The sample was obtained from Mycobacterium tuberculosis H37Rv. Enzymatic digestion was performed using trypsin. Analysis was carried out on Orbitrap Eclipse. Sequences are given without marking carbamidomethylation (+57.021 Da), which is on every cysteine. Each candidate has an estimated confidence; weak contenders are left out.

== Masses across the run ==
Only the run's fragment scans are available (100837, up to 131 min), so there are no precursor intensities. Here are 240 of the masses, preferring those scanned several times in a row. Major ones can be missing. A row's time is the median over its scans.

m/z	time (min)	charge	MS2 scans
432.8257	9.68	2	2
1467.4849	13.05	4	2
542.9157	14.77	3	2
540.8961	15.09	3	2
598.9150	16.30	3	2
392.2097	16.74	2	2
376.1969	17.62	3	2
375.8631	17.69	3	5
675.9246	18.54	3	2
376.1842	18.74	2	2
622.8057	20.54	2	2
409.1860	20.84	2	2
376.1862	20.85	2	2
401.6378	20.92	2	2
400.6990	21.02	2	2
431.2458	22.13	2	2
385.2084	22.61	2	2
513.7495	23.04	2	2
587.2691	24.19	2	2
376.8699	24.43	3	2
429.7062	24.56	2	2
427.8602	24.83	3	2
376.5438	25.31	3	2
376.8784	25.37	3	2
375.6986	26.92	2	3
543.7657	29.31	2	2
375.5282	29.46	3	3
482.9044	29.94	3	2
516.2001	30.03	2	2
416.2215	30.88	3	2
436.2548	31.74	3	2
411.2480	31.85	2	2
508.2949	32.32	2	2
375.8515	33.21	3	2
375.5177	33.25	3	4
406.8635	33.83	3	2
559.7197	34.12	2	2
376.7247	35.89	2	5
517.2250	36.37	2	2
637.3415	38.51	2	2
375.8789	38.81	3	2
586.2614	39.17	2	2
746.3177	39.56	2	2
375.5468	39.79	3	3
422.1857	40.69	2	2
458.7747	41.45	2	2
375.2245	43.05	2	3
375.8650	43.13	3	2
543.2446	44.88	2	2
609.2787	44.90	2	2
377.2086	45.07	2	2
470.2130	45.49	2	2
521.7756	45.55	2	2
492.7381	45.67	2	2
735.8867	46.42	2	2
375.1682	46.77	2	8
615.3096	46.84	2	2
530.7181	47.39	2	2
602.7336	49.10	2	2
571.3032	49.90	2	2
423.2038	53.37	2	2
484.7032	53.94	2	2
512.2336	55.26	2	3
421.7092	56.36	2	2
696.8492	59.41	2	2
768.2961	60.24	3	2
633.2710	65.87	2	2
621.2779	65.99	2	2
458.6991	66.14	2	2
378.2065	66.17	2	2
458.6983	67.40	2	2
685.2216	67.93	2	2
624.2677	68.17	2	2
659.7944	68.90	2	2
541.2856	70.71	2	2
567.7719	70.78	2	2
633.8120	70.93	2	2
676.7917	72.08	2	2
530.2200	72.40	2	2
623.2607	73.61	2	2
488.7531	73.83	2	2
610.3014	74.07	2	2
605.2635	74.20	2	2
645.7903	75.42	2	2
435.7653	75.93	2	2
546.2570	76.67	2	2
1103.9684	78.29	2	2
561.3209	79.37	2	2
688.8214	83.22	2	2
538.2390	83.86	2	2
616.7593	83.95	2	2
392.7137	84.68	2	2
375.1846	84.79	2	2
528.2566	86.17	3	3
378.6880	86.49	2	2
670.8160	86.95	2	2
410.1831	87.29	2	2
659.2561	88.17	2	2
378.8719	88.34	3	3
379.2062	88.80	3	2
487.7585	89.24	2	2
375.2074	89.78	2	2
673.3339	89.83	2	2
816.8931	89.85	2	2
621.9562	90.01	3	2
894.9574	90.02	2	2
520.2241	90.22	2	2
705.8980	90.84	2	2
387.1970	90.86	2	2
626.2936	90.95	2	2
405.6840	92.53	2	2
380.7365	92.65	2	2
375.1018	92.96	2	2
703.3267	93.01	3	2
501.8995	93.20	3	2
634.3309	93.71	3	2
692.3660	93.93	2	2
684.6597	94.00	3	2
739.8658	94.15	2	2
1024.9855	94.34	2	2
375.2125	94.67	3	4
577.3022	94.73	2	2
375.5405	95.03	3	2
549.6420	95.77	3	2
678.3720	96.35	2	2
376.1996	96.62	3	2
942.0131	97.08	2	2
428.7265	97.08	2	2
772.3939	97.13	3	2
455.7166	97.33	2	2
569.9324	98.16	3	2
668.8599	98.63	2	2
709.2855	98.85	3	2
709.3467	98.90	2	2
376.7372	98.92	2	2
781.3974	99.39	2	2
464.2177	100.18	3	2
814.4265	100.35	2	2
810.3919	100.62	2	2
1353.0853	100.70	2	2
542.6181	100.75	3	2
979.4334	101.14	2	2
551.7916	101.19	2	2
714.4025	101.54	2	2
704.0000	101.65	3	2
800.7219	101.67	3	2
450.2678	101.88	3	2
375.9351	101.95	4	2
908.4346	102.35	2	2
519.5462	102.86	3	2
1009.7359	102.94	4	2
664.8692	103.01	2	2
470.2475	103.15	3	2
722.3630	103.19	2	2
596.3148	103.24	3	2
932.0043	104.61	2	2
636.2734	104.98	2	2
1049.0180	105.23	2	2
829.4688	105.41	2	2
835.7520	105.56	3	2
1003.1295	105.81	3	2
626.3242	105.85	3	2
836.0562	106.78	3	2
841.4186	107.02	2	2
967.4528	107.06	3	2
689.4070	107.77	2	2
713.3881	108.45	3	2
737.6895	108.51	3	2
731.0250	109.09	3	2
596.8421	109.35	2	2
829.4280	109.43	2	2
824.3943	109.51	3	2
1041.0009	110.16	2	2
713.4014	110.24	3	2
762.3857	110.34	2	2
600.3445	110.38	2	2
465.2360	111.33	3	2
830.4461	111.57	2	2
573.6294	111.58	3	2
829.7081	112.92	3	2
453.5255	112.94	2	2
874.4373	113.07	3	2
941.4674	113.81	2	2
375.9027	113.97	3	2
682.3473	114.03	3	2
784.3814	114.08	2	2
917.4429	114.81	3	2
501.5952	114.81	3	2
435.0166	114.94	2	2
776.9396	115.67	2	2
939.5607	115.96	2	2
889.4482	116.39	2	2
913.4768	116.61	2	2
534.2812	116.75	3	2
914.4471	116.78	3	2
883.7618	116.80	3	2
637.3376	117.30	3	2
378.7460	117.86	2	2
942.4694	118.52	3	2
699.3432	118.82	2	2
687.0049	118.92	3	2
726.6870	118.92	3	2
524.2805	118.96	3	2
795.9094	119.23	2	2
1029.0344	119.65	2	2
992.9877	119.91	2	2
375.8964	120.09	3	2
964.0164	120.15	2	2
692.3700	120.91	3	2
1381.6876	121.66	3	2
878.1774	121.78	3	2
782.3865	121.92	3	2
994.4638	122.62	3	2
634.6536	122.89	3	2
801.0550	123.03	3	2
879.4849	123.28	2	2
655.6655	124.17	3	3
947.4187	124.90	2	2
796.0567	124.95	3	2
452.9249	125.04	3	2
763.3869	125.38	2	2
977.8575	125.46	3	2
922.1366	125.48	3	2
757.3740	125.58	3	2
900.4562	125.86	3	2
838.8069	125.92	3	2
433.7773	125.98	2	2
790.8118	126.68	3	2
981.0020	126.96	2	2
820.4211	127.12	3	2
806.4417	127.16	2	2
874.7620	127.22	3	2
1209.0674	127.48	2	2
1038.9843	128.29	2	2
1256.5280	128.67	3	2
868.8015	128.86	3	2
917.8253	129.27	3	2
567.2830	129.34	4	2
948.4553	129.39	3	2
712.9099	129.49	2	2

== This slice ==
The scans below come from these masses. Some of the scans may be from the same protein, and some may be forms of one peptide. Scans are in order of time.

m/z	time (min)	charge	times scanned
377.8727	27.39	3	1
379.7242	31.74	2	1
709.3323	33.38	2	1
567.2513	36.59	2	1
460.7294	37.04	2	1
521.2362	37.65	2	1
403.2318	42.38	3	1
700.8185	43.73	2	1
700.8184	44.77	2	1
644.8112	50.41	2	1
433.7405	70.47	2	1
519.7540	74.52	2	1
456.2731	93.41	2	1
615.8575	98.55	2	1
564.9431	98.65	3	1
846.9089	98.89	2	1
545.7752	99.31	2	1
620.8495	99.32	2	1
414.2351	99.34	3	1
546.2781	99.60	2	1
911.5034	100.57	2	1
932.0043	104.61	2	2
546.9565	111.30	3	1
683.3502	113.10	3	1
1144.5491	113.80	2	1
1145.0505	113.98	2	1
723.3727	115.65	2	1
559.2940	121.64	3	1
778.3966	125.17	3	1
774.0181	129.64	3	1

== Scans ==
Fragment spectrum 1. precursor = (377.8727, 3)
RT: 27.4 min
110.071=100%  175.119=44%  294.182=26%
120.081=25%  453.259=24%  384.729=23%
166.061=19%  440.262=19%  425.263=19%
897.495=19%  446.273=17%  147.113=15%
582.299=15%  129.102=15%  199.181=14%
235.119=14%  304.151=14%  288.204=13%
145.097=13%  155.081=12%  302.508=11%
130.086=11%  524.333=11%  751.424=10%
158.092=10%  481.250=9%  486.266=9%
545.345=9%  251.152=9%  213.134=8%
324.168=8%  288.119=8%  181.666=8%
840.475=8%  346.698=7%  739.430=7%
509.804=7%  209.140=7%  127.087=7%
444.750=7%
Sequences that fit: {"HPGTSQVHLR": 0.99}
Ions assigned: immonium H = 110.071 | y1 = 175.119 | y3 = 425.263 | y8 = 897.495 | b2 = 235.119 | y2 = 288.204 | internal PG = 155.081 | y4 = 524.333 | y1-NH3 = 158.092 | internal HL = 251.152 | y3++ = 213.134 | y7 = 840.475 | y6 = 739.430 | internal PG-CO = 127.087

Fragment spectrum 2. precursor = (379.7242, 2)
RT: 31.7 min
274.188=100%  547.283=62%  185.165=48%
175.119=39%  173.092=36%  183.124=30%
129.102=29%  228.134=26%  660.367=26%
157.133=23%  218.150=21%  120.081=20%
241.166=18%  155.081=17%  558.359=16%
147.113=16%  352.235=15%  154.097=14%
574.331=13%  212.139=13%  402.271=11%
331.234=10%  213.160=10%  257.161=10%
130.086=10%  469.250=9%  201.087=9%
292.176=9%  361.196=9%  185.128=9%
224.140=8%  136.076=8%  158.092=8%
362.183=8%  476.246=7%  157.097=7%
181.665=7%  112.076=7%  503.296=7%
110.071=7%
Sequences that fit: {"AEGVAIAK": 0.99}
Ions assigned: a2 = 173.092 | y1-H2O = 129.102 | y2 = 218.150 | y6 = 558.359 | y1 = 147.113 | y4 = 402.271 | y3 = 331.234 | y1-NH3 = 130.086 | b2 = 201.087

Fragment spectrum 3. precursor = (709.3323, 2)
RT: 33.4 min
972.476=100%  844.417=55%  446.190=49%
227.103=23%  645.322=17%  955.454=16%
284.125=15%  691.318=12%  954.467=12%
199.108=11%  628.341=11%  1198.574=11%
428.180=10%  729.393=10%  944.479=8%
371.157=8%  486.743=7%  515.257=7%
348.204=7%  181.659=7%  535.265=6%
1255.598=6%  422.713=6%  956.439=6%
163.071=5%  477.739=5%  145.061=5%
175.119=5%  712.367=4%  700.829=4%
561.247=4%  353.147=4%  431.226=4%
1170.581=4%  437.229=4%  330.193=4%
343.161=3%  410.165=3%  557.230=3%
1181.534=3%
Sequences that fit: {"QRTELTDQPEGSG": 0.99}
Ions assigned: b8 = 972.476 | b7 = 844.417 | y5 = 446.190 | internal PE = 227.103 | b8-NH3 = 955.454 | internal PEG = 284.125 | b8-H2O = 954.467 | internal PE-CO = 199.108 | b5 = 628.341 | b10 = 1198.574 | y5-H2O = 428.180 | b6 = 729.393 | a8 = 944.479 | internal PEGS = 371.157 | b8++ = 486.743 | b4 = 515.257 | b9++ = 535.265 | b11 = 1255.598 | b7++ = 422.713 | y2 = 163.071 | b8-H2O++ = 477.739 | y2-H2O = 145.061 | b6-NH3 = 712.367 | prec-NH3++ = 700.829 | a10 = 1170.581 | y6-NH3 = 557.230 | b10-NH3 = 1181.534

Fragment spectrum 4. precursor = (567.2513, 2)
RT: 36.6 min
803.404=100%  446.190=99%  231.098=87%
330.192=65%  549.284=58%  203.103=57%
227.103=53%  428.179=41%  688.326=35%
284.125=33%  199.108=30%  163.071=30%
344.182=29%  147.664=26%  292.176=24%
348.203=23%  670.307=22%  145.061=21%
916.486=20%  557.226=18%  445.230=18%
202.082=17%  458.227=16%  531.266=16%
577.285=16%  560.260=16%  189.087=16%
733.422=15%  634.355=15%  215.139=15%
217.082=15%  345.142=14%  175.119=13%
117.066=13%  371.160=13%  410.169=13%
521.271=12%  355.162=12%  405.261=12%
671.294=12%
Against scan 3, this peptide measures about 284.16 Da lighter. The peaks in common include scan 3's y2 and y5. Moved by the same mass: that scan's b4 to 231.098 (b2 here), b5 to 344.182 (b3 here), b6 to 445.230 (b4 here), b7 to 560.260 (b5 here), b8 to 688.326 (b6 here).
Sequences that fit: {"TELTDQPEGSG": 0.99}
Ions assigned: y5 = 446.190 | b2 = 231.098 | a2 = 203.103 | internal PE = 227.103 | y5-H2O = 428.179 | b6 = 688.326 | internal PEG = 284.125 | internal PE-CO = 199.108 | y2 = 163.071 | b3 = 344.182 | b6-H2O = 670.307 | y2-H2O = 145.061 | y6-NH3 = 557.226 | b4 = 445.230 | y3-H2O = 202.082 | internal LTDQ = 458.227 | b5 = 560.260 | internal TD-CO = 189.087 | internal LT = 215.139 | internal TD = 217.082 | internal TDQ = 345.142 | internal PEGS = 371.160 | internal QPE = 355.162 | b6-NH3 = 671.294

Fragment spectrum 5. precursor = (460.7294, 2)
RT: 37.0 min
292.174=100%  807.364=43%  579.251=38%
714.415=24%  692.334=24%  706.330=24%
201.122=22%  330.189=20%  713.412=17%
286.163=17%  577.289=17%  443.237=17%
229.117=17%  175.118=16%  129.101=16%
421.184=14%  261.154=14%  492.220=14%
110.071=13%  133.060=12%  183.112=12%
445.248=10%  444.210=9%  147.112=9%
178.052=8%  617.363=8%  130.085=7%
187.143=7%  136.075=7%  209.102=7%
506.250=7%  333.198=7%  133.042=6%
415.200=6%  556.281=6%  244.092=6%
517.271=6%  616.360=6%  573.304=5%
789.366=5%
Sequences that fit: {"IDISACNK": 0.99}
Ions assigned: y7 = 807.364 | y5 = 579.251 | y6 = 692.334 | a2 = 201.122 | b2 = 229.117 | y1-H2O = 129.101 | y3 = 421.184 | y2 = 261.154 | y4 = 492.220 | y1 = 147.112 | y1-NH3 = 130.085 | immonium C(cam) = 133.042

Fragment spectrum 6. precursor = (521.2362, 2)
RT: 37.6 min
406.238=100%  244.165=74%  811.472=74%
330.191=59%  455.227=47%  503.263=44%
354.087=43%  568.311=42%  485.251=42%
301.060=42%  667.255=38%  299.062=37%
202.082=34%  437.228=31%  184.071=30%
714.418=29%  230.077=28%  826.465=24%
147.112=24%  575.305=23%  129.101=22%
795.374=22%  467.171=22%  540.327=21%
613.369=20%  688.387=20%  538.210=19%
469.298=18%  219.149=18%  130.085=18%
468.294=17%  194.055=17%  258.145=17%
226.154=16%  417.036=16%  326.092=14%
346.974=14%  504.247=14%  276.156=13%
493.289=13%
Sequences that fit: {"SSARTCCAK via the M+1 peak": 0.40}
Ions assigned: b5 = 503.263 | b5-H2O = 485.251 | y1 = 147.112 | y1-H2O = 129.101 | y6 = 795.374 | y4 = 538.210 | y1-NH3 = 130.085

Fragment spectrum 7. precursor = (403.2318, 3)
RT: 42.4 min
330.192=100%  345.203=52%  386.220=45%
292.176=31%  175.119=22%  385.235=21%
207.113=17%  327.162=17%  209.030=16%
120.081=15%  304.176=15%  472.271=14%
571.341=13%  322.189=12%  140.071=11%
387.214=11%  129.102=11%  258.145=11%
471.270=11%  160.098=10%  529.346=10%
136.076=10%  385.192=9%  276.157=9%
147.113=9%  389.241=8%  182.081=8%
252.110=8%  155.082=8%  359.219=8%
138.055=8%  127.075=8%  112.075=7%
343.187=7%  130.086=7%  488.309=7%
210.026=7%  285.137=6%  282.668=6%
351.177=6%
Sequences that fit: {"VNHQLQVIEK": 0.90}
Ions assigned: y1-H2O = 129.102 | y2-H2O = 258.145 | y2 = 276.157 | y1 = 147.113 | y3 = 389.241 | y1-NH3 = 130.086 | y4 = 488.309 | b3 = 351.177

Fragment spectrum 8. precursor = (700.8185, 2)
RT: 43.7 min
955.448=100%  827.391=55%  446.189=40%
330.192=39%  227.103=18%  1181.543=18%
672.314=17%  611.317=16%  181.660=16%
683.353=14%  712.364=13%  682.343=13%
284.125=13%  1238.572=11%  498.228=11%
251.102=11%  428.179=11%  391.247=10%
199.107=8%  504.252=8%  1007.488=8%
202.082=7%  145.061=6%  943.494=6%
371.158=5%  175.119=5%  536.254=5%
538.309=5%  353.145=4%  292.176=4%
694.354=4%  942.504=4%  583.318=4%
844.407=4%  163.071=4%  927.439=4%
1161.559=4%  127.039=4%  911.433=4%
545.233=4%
Against scan 3, this peptide measures about 17.03 Da lighter. Shared peaks include scan 3's y2 and y5. Shifted by that mass: scan 3's b4 to 498.228, b5 to 611.317, b6 to 712.364, b7 to 827.391, b8 to 955.448.
Sequences that fit: {"[Gln->pyro-Glu]-QRTELTDQPEGSG": 0.99}
Ions assigned: b8 = 955.448 | b7 = 827.391 | y5 = 446.189 | internal PE = 227.103 | b10 = 1181.543 | b5 = 611.317 | b6 = 712.364 | internal PEG = 284.125 | b11 = 1238.572 | b4 = 498.228 | y5-H2O = 428.179 | internal PE-CO = 199.107 | y3-H2O = 202.082 | y2-H2O = 145.061 | internal PEGS = 371.158 | b6-H2O = 694.354 | a5 = 583.318 | y2 = 163.071

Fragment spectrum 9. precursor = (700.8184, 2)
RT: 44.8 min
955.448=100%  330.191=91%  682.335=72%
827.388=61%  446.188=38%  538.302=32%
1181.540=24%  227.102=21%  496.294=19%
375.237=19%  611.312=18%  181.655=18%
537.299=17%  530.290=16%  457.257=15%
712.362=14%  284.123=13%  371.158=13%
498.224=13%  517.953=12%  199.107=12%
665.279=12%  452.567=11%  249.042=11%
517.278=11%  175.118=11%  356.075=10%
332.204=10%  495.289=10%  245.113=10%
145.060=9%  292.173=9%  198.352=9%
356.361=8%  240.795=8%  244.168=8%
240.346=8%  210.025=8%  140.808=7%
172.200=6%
Same precursor as scan 8. Shared peaks include scan 8's b4, b5, b6, b7, b8, b10 and y5.
Sequences that fit: {"[Gln->pyro-Glu]-QRTELTDQPEGSG": 0.99}
Ions assigned: b8 = 955.448 | b7 = 827.388 | y5 = 446.188 | b10 = 1181.540 | b5 = 611.312 | b6 = 712.362 | internal PEG = 284.123 | internal PEGS = 371.158 | b4 = 498.224 | y2-H2O = 145.060

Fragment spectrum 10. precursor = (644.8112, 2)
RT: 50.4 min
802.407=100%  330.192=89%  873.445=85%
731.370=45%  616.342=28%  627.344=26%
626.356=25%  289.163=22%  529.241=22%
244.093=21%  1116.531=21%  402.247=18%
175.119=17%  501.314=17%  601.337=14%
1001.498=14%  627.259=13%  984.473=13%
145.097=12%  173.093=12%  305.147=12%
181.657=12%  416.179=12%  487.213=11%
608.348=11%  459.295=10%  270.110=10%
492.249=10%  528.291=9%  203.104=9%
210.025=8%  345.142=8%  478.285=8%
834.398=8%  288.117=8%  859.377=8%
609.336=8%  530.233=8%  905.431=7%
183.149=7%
Sequences that fit: {"ATDQAADDVLGGR": 0.99}
Ions assigned: y8 = 802.407 | y9 = 873.445 | y7 = 731.370 | y6 = 616.342 | y3 = 289.163 | internal DQ = 244.093 | y11 = 1116.531 | y4 = 402.247 | y1 = 175.119 | y5 = 501.314 | y10 = 1001.498 | y10-NH3 = 984.473 | a2 = 145.097 | b2 = 173.093 | b4 = 416.179 | b5 = 487.213 | b3-H2O = 270.110 | y10-H2O++ = 492.249 | internal TDQ = 345.142 | b3 = 288.117

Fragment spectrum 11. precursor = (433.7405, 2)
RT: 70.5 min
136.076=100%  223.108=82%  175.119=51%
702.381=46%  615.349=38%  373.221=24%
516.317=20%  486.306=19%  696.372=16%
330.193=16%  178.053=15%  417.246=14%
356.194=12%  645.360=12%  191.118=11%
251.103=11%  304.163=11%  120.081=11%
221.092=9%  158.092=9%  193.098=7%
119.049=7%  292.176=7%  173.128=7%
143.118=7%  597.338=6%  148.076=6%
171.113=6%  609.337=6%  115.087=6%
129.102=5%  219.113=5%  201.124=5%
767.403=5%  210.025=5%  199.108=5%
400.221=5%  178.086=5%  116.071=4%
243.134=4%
Sequences that fit: {"VASYSLAR": 0.99}
Ions assigned: immonium Y = 136.076 | y1 = 175.119 | y6 = 696.372 | y1-NH3 = 158.092 | a2 = 143.118 | b2 = 171.113 | y5 = 609.337 | y7 = 767.403
Probable co-eluting peptide: YGEVLER, 2+, precursor 433.22. Ions: b2 = 221.092 | y2 = 304.163 | y3 = 417.246 | y4 = 516.317 | y5 = 645.360 | y6 = 702.381

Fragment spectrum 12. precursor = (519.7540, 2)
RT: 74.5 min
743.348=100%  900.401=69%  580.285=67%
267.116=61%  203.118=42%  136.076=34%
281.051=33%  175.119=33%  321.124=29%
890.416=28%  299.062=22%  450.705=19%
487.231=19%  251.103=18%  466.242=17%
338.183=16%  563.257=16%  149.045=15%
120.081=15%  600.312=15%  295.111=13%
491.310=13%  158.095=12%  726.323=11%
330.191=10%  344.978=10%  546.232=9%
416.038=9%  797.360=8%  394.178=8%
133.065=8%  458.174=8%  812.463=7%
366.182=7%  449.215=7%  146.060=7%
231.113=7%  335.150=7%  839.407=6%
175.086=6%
Sequences that fit: {"AAVYLADCR": 0.90}
Ions assigned: immonium Y = 136.076 | y1 = 175.119 | y1-NH3 = 158.095 | y6 = 797.360 | y2 = 335.150
Probable co-eluting peptide: M[Oxidation]FYNQYR, 2+, precursor 519.23. Ions: b2 = 295.111 | y2 = 338.183 | b3 = 458.174 | y3 = 466.242 | y4 = 580.285 | y5 = 743.348 | y6 = 890.416

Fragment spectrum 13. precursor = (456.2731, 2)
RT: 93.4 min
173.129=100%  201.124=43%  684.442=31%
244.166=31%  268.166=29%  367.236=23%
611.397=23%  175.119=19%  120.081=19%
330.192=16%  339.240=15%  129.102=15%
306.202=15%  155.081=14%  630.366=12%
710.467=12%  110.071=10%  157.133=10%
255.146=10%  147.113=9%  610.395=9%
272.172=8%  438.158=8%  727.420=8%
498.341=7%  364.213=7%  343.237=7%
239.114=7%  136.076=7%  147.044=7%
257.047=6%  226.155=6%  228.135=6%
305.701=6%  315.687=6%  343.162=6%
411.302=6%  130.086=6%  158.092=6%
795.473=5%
Sequences that fit: {"ALPPAIMAK": 0.90}
Ions assigned: y2-NH3 = 201.124 | y1-H2O = 129.102 | y6 = 630.366 | a2 = 157.133 | y1 = 147.113 | y7 = 727.420 | y7++ = 364.213 | y6++ = 315.687 | y1-NH3 = 130.086

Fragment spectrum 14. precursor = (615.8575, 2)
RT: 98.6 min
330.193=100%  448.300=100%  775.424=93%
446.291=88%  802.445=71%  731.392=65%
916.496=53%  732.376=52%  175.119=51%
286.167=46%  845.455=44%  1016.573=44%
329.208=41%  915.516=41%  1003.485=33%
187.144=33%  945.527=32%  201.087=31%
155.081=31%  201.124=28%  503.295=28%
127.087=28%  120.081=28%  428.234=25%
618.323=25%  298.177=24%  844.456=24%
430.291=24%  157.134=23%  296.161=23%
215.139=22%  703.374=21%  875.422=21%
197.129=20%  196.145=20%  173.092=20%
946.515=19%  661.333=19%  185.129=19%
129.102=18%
Sequences that fit: {"ITTLALDQSLR": 0.99}
Ions assigned: y7 = 802.445 | y1 = 175.119 | y9 = 1016.573 | y8 = 915.516 | a2 = 187.144 | y4 = 503.295 | y5 = 618.323 | b3-H2O = 298.177 | b2 = 215.139 | b2-H2O = 197.129

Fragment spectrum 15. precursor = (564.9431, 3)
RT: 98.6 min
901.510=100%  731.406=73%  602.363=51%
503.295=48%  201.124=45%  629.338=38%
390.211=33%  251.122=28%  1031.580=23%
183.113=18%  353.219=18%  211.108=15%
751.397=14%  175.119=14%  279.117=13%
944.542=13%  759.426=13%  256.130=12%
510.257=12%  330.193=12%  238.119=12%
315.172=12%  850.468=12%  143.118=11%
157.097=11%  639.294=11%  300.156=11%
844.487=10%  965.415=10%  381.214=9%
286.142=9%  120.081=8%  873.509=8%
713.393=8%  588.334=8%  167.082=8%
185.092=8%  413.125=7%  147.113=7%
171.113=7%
Sequences that fit: {"CDHLLPDGGVPQTQR": 0.90}
Ions assigned: y5 = 629.338 | y1 = 175.119 | y5++ = 315.172 | b5 = 639.294 | b9 = 965.415 | b3 = 413.125
Probable co-eluting peptide: EVGLEVLGSAR, 2+, precursor 565.31. Ions: b3 = 286.142 | y4 = 390.211 | y5 = 503.295 | y6 = 602.363 | y7 = 731.406 | y8 = 844.487 | y9 = 901.510

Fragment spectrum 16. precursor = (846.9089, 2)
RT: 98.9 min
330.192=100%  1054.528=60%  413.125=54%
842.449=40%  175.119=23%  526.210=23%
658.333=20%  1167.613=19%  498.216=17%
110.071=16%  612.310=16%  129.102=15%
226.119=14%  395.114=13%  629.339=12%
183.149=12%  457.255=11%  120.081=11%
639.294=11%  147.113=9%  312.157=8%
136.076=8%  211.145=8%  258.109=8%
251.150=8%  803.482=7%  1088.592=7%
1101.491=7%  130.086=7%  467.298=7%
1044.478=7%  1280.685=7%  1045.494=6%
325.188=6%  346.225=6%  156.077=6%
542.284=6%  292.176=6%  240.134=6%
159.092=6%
Same neutral mass as scan 15, in a different charge state and at about the same time. The peaks in common include that scan's b3, b5, y1 and y5.
Sequences that fit: {"CDHLLPDGGVPQTQR": 0.90}
Ions assigned: y10 = 1054.528 | b3 = 413.125 | y8 = 842.449 | y1 = 175.119 | b4 = 526.210 | y11 = 1167.613 | a4 = 498.216 | immonium H = 110.071 | y5-NH3 = 612.310 | internal PQ = 226.119 | b3-H2O = 395.114 | y5 = 629.339 | internal LP-CO = 183.149 | b5 = 639.294 | internal LP = 211.145 | internal HL = 251.150 | internal VPQ = 325.188

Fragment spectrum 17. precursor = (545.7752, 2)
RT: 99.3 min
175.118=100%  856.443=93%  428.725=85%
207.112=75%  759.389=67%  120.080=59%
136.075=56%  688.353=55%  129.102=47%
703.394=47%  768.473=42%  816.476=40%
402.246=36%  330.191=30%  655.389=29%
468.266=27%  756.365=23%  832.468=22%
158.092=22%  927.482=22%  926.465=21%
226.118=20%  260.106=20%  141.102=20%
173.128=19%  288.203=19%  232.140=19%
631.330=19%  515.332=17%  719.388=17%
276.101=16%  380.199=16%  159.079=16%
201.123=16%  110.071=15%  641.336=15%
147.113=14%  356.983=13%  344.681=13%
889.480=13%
Sequences that fit: {"SFPAGYHVGR": 0.99}
Ions assigned: y1 = 175.118 | y8 = 856.443 | y8++ = 428.725 | a2 = 207.112 | y7 = 759.389 | immonium F = 120.080 | immonium Y = 136.075 | y6 = 688.353 | y4 = 468.266 | y1-NH3 = 158.092 | internal PAG = 226.118 | y2 = 232.140 | y5 = 631.330 | y7++ = 380.199 | immonium H = 110.071 | y6++ = 344.681
Probable co-eluting peptide: M[Oxidation]QLGMIGLGR, 2+, precursor 546.29. Ions: b2 = 276.101 | y4 = 402.246 | y5 = 515.332 | y7 = 703.394 | y8 = 816.476

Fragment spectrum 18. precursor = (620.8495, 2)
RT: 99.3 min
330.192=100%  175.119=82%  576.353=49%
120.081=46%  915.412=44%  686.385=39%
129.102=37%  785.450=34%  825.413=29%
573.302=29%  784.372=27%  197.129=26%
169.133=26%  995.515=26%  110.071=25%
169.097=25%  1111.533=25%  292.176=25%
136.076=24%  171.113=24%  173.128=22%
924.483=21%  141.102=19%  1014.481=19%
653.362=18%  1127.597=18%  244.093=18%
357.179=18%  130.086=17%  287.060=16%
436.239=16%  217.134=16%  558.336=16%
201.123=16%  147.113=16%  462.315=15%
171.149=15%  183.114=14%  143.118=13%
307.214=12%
Sequences that fit: {"LGADVVLHSTTK": 0.99}
Ions assigned: y6 = 686.385 | y1-H2O = 129.102 | y7 = 785.450 | y5 = 573.302 | immonium H = 110.071 | b2 = 171.113 | y11 = 1127.597 | internal GAD = 244.093 | b4 = 357.179 | y1-NH3 = 130.086 | y4 = 436.239 | y1 = 147.113 | a2 = 143.118
Probable co-eluting peptide: KPVMGETGGAHR, 2+, precursor 620.32. Ions: y1 = 175.119 | y8 = 784.372 | y9 = 915.412 | y10 = 1014.481 | y11 = 1111.533

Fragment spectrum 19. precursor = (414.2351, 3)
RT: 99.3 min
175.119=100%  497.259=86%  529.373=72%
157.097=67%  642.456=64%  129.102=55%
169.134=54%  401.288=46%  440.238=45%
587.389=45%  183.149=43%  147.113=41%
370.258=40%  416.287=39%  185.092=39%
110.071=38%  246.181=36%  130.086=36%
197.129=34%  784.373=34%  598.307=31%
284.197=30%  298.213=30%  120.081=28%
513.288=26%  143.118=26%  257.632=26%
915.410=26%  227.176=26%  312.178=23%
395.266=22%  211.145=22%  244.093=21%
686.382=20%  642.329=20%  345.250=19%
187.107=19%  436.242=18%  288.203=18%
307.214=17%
Same neutral mass as scan 18, in a different charge state and at about the same time. Recurring here: that scan's y1, y4 and y6.
Sequences that fit: {"LGADVVLHSTTK": 0.90}
Ions assigned: y1-H2O = 129.102 | y1 = 147.113 | immonium H = 110.071 | y1-NH3 = 130.086 | a2 = 143.118 | y6 = 686.382 | y4 = 436.242
Probable co-eluting peptide: KPVMGETGGAHR, 3+, precursor 413.88. Ions: y1 = 175.119 | y2 = 312.178 | y4 = 440.238 | y5 = 497.259 | b5 = 513.288 | y6 = 598.307 | b6 = 642.329 | y8 = 784.373 | y9 = 915.410

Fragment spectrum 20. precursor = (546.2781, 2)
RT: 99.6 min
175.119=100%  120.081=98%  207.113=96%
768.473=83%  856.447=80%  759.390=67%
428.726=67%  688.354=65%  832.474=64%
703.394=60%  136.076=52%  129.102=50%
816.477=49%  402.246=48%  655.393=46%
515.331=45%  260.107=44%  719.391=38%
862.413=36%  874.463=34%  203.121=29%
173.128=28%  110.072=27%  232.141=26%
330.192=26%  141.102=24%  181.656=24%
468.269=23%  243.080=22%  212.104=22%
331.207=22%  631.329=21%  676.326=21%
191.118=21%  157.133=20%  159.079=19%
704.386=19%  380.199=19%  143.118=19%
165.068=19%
Sequences that fit: {"SFPAGYHVGR via the M+1 peak": 0.99}
Ions assigned: y1 = 175.119 | immonium F = 120.081 | a2 = 207.113 | y8 = 856.447 | y7 = 759.390 | y8++ = 428.726 | y6 = 688.354 | immonium Y = 136.076 | immonium H = 110.072 | y2 = 232.141 | y4 = 468.269 | y3 = 331.207 | y5 = 631.329 | y7++ = 380.199

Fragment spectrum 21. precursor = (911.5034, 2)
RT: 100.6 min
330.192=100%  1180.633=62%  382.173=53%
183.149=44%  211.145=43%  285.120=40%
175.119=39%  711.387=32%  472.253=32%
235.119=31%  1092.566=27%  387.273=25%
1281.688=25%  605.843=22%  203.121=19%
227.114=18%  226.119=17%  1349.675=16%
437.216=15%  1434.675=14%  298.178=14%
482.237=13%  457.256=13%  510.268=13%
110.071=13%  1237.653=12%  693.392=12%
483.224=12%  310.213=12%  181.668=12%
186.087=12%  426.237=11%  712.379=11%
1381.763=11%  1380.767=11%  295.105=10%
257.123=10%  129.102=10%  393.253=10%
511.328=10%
Sequences that fit: {"VMPLVTPTTAVPSPGPTR via the M+1 peak": 0.80}
Ions assigned: y12 = 1180.633 | y1 = 175.119 | y7 = 711.387 | y13 = 1281.688 | a2 = 203.121 | internal VTP = 298.178 | y5-NH3 = 510.268 | internal PLV = 310.213 | y14 isotope = 1381.763 | y14 = 1380.767

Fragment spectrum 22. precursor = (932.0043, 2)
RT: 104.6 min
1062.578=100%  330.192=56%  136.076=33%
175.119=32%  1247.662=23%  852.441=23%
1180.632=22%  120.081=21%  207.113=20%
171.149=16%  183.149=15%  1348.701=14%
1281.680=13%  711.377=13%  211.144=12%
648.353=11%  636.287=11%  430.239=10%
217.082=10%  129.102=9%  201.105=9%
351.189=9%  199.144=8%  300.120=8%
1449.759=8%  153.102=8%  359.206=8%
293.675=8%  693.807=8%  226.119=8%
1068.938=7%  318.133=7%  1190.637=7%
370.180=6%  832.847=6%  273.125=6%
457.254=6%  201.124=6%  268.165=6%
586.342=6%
Sequences that fit: {"[Acetyl]-VMPLVTPTTAVPSPGPTR": 0.90}
Ions assigned: y1 = 175.119 | y12 = 1180.632 | y13 = 1281.680 | y7 = 711.377 | y4 = 430.239 | b3 = 370.180 | b2 = 273.125
Probable co-eluting peptide: VVSETTGQPIGFGMSVVR, 2+, precursor 932.49. Ions: b2 = 199.144 | y6 = 648.353 | y8 = 852.441 | y10 = 1062.578 | y11 = 1190.637 | y12 = 1247.662 | y13 = 1348.701 | y14 = 1449.759

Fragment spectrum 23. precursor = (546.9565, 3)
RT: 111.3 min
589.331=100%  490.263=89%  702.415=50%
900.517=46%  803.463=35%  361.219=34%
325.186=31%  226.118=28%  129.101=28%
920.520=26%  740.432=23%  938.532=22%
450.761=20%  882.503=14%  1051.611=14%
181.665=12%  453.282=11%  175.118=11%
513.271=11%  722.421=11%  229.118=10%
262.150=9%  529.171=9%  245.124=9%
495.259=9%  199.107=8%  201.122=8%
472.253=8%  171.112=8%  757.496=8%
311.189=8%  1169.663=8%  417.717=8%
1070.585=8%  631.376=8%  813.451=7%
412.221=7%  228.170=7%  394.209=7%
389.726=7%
Sequences that fit: {"ELVENGHDITLIER via the M+1 peak": 0.40}
Ions assigned: y8-NH3++ = 490.263 | y1 = 175.118 | y5 = 631.376

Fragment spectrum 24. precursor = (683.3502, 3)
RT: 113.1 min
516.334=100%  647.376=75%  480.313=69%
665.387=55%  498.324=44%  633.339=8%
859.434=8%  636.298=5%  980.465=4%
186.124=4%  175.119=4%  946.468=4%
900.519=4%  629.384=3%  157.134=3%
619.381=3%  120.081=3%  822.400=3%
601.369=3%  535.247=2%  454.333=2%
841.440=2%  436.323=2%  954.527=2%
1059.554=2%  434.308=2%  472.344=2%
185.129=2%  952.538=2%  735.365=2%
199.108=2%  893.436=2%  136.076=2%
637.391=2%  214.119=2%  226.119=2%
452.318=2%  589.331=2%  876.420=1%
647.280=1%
Sequences that fit: {"NVVATDEFLLSPEPYPTR": 0.90}
Ions assigned: y5 = 633.339 | y7 = 859.434 | a2 = 186.124 | y1 = 175.119 | y8 = 946.468 | immonium F = 120.081 | y9 = 1059.554 | immonium Y = 136.076 | b2 = 214.119 | b8 = 876.420

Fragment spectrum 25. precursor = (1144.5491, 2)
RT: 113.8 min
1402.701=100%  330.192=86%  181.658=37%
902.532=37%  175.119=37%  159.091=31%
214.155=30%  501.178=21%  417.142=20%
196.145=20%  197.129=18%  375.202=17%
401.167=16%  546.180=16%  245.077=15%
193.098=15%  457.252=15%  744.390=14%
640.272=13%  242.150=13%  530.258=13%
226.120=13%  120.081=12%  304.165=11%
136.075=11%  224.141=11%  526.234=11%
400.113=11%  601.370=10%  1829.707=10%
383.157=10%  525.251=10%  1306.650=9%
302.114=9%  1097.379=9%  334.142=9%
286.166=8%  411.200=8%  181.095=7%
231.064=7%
Sequences that fit: {"QIWDDEVPGACDSTLLIAER": 0.90}
Ions assigned: y13 = 1402.701 | y8 = 902.532 | y1 = 175.119 | immonium W = 159.091 | a2 = 214.155 | internal PGACD = 501.178 | internal WDD = 417.142 | internal VP = 197.129 | y3 = 375.202 | internal WDDE = 546.180 | internal DE = 245.077 | b5-H2O = 640.272 | b2 = 242.150 | internal PGA = 226.120 | y2 = 304.165 | b2-H2O = 224.141 | b4-NH3 = 526.234 | y5 = 601.370 | b4-H2O = 525.251 | internal WD = 302.114 | b3-NH3 = 411.200 | internal DD = 231.064

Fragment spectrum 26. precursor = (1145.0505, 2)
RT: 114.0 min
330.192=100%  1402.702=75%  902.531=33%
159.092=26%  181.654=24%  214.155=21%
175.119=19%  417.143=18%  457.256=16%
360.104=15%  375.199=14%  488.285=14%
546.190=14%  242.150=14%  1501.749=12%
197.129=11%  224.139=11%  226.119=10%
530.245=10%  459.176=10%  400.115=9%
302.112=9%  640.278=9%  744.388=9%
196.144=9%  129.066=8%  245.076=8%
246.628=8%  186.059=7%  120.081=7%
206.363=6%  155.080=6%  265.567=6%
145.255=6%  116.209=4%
Sequences that fit: {"QIWDDEVPGACDSTLLIAER via the M+1 peak": 0.90}
Ions assigned: y13 = 1402.702 | y8 = 902.531 | immonium W = 159.092 | a2 = 214.155 | y1 = 175.119 | internal WDD = 417.143 | internal DDE = 360.104 | y3 = 375.199 | y4 = 488.285 | b2 = 242.150 | internal VP = 197.129 | b2-H2O = 224.139 | internal PGA = 226.119 | internal DDEV = 459.176 | internal WD = 302.112 | b5-H2O = 640.278 | internal GA = 129.066 | internal DE = 245.076 | internal PG = 155.080

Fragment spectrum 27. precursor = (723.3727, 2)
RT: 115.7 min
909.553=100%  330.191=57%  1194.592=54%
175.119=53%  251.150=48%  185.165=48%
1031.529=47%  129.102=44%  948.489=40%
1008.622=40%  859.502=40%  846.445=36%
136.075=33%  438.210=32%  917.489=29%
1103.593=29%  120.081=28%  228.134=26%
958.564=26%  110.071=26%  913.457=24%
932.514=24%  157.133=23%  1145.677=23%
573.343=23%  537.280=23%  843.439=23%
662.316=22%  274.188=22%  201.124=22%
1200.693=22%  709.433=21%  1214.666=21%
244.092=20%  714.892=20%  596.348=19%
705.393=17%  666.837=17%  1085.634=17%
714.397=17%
Sequences that fit: {"IHYGQPGFAIADR via the M+1 peak": 0.85}
Ions assigned: y11 = 1194.592 | y1 = 175.119 | b2 = 251.150 | y10 = 1031.529 | y8 = 846.445 | immonium Y = 136.075 | immonium F = 120.081 | immonium H = 110.071

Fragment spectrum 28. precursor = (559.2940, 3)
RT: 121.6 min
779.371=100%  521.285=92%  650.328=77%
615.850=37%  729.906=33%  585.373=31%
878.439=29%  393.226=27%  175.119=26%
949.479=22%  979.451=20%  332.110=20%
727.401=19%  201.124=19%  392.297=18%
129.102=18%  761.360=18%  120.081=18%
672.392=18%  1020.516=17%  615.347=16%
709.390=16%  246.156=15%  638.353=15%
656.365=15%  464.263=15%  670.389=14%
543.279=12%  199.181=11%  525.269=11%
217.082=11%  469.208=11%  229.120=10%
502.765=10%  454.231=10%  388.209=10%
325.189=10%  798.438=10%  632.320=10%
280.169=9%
Sequences that fit: {"AALEASLAAVEEGAFAR": 0.99}
Ions assigned: y7 = 779.371 | y5 = 521.285 | y6 = 650.328 | y8 = 878.439 | y3 = 393.226 | y1 = 175.119 | y9 = 949.479 | b8 = 727.401 | internal SL = 201.124 | y7-H2O = 761.360 | immonium F = 120.081 | y10 = 1020.516 | b8-H2O = 709.390 | y2 = 246.156 | b7-H2O = 638.353 | b7 = 656.365 | y4 = 464.263 | b6 = 543.279 | b6-H2O = 525.269 | internal VE = 229.120 | b9 = 798.438 | y6-H2O = 632.320

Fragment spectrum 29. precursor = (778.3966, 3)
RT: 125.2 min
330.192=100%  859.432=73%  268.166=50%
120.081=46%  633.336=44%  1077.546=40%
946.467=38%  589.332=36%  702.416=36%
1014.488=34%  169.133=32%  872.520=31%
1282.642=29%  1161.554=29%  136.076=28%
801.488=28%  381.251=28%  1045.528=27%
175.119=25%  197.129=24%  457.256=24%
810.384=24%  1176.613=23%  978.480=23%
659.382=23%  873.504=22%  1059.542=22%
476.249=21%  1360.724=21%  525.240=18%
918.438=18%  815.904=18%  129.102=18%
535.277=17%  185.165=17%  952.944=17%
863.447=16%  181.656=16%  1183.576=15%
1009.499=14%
Against scan 24, the neutral mass is about 285.14 Da heavier. The peaks in common include that scan's y1, y5, y7, y8 and y9. Moved by the same mass: scan 24's b8 to 1161.554 (b10 here).
Sequences that fit: {"ERNVVATDEFLLSPEPYPTR": 0.90}
Ions assigned: y7 = 859.432 | immonium F = 120.081 | y5 = 633.336 | y8 = 946.467 | b9 = 1014.488 | b10 = 1161.554 | immonium Y = 136.076 | y1 = 175.119 | y9 = 1059.542

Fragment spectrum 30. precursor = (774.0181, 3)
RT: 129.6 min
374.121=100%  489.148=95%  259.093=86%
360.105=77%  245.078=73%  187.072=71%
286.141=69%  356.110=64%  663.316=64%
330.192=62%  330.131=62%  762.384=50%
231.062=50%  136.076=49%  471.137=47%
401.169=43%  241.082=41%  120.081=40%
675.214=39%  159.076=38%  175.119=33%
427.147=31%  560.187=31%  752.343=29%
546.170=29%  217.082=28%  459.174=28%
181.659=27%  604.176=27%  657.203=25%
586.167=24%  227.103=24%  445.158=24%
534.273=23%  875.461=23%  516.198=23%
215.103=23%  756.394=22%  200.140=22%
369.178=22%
Sequences that fit: {"QPCDALFYPEFSLWCGTTK": 0.60}
Ions assigned: y11++ = 663.316 | immonium Y = 136.076 | immonium F = 120.081 | y6 = 752.343

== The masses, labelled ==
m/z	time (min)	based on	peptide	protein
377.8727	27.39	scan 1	HPGTSQVHLR	dnaE1
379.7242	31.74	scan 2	AEGVAIAK	pptH
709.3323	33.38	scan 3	QRTELTDQPEGSG	Cysteine dioxygenase (O53413)
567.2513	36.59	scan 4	TELTDQPEGSG	Cysteine dioxygenase (O53413)
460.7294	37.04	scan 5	IDISACNK	dnaE1
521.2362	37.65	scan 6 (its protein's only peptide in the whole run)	SSARTCCAK via the M+1 peak (only a guess)	PE-PGRS family protein (A0AA44RLF5), if the peptide is right (rests on one peptide)
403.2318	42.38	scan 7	VNHQLQVIEK	Uncharacterized protein (O53630)
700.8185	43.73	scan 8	[Gln->pyro-Glu]-QRTELTDQPEGSG	Cysteine dioxygenase (O53413)
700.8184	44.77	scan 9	[Gln->pyro-Glu]-QRTELTDQPEGSG	Cysteine dioxygenase (O53413)
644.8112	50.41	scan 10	ATDQAADDVLGGR	Cysteine dioxygenase (O53413)
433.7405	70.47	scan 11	VASYSLAR	dnaE1
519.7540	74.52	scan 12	AAVYLADCR	dnaE1
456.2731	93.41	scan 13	ALPPAIMAK	dnaE1
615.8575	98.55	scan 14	ITTLALDQSLR	dnaE1
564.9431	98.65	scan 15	CDHLLPDGGVPQTQR	Cysteine dioxygenase (O53413)
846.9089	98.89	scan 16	CDHLLPDGGVPQTQR	Cysteine dioxygenase (O53413)
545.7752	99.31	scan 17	SFPAGYHVGR	Uncharacterized protein (O53630)
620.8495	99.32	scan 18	LGADVVLHSTTK	metB
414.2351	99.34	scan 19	LGADVVLHSTTK	metB
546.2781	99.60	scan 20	SFPAGYHVGR via the M+1 peak	Uncharacterized protein (O53630)
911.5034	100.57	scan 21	VMPLVTPTTAVPSPGPTR via the M+1 peak (uncertain)	Cysteine dioxygenase (O53413), if the peptide is right
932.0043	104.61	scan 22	[Acetyl]-VMPLVTPTTAVPSPGPTR	Cysteine dioxygenase (O53413)
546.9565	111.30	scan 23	ELVENGHDITLIER via the M+1 peak (only a guess)	trkA, if the peptide is right
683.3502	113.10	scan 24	NVVATDEFLLSPEPYPTR	pptH
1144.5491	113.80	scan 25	QIWDDEVPGACDSTLLIAER	dnaE1
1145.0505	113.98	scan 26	QIWDDEVPGACDSTLLIAER via the M+1 peak	dnaE1
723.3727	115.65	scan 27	IHYGQPGFAIADR via the M+1 peak	dnaE1
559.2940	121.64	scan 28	AALEASLAAVEEGAFAR	metB
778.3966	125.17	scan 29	ERNVVATDEFLLSPEPYPTR	pptH
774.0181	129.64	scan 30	QPCDALFYPEFSLWCGTTK (uncertain)	pptH, if the peptide is right

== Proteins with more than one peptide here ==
- Scans 1, 5, 11, 12, 13, 14, 25, 26 and 27: 8 peptides of DNA polymerase III subunit alpha (dnaE1, P9WNT7). These scans cover residues 273-292, 468-480, 484-492, 724-731, 824-832, 895-902, 1136-1145 and 1152-1162 of its 1184 residues.
- Scans 2, 24 and 29: 3 peptides of [Acyl-carrier-protein] phosphodiesterase PptH (pptH, I6YEE1). These scans cover residues 149-176 of its 324 residues. Scan 30 may belong here too.
- Scans 3, 4, 8, 9, 10, 15, 16 and 22: 5 peptides of Cysteine dioxygenase (Rv1065, O53413). These scans cover residues 2-19, 28-55 and 176-188 of its 188 residues. Scan 21 may belong here too.
- Scans 7, 17 and 20: 2 peptides of Uncharacterized protein (Rv0108c, O53630). These scans cover residues 44-63 of its 69 residues.
- Scans 18, 19 and 28: 2 peptides of Cystathionine gamma-synthase (metB, P9WGB7). These scans cover residues 65-81 and 197-208 of its 388 residues.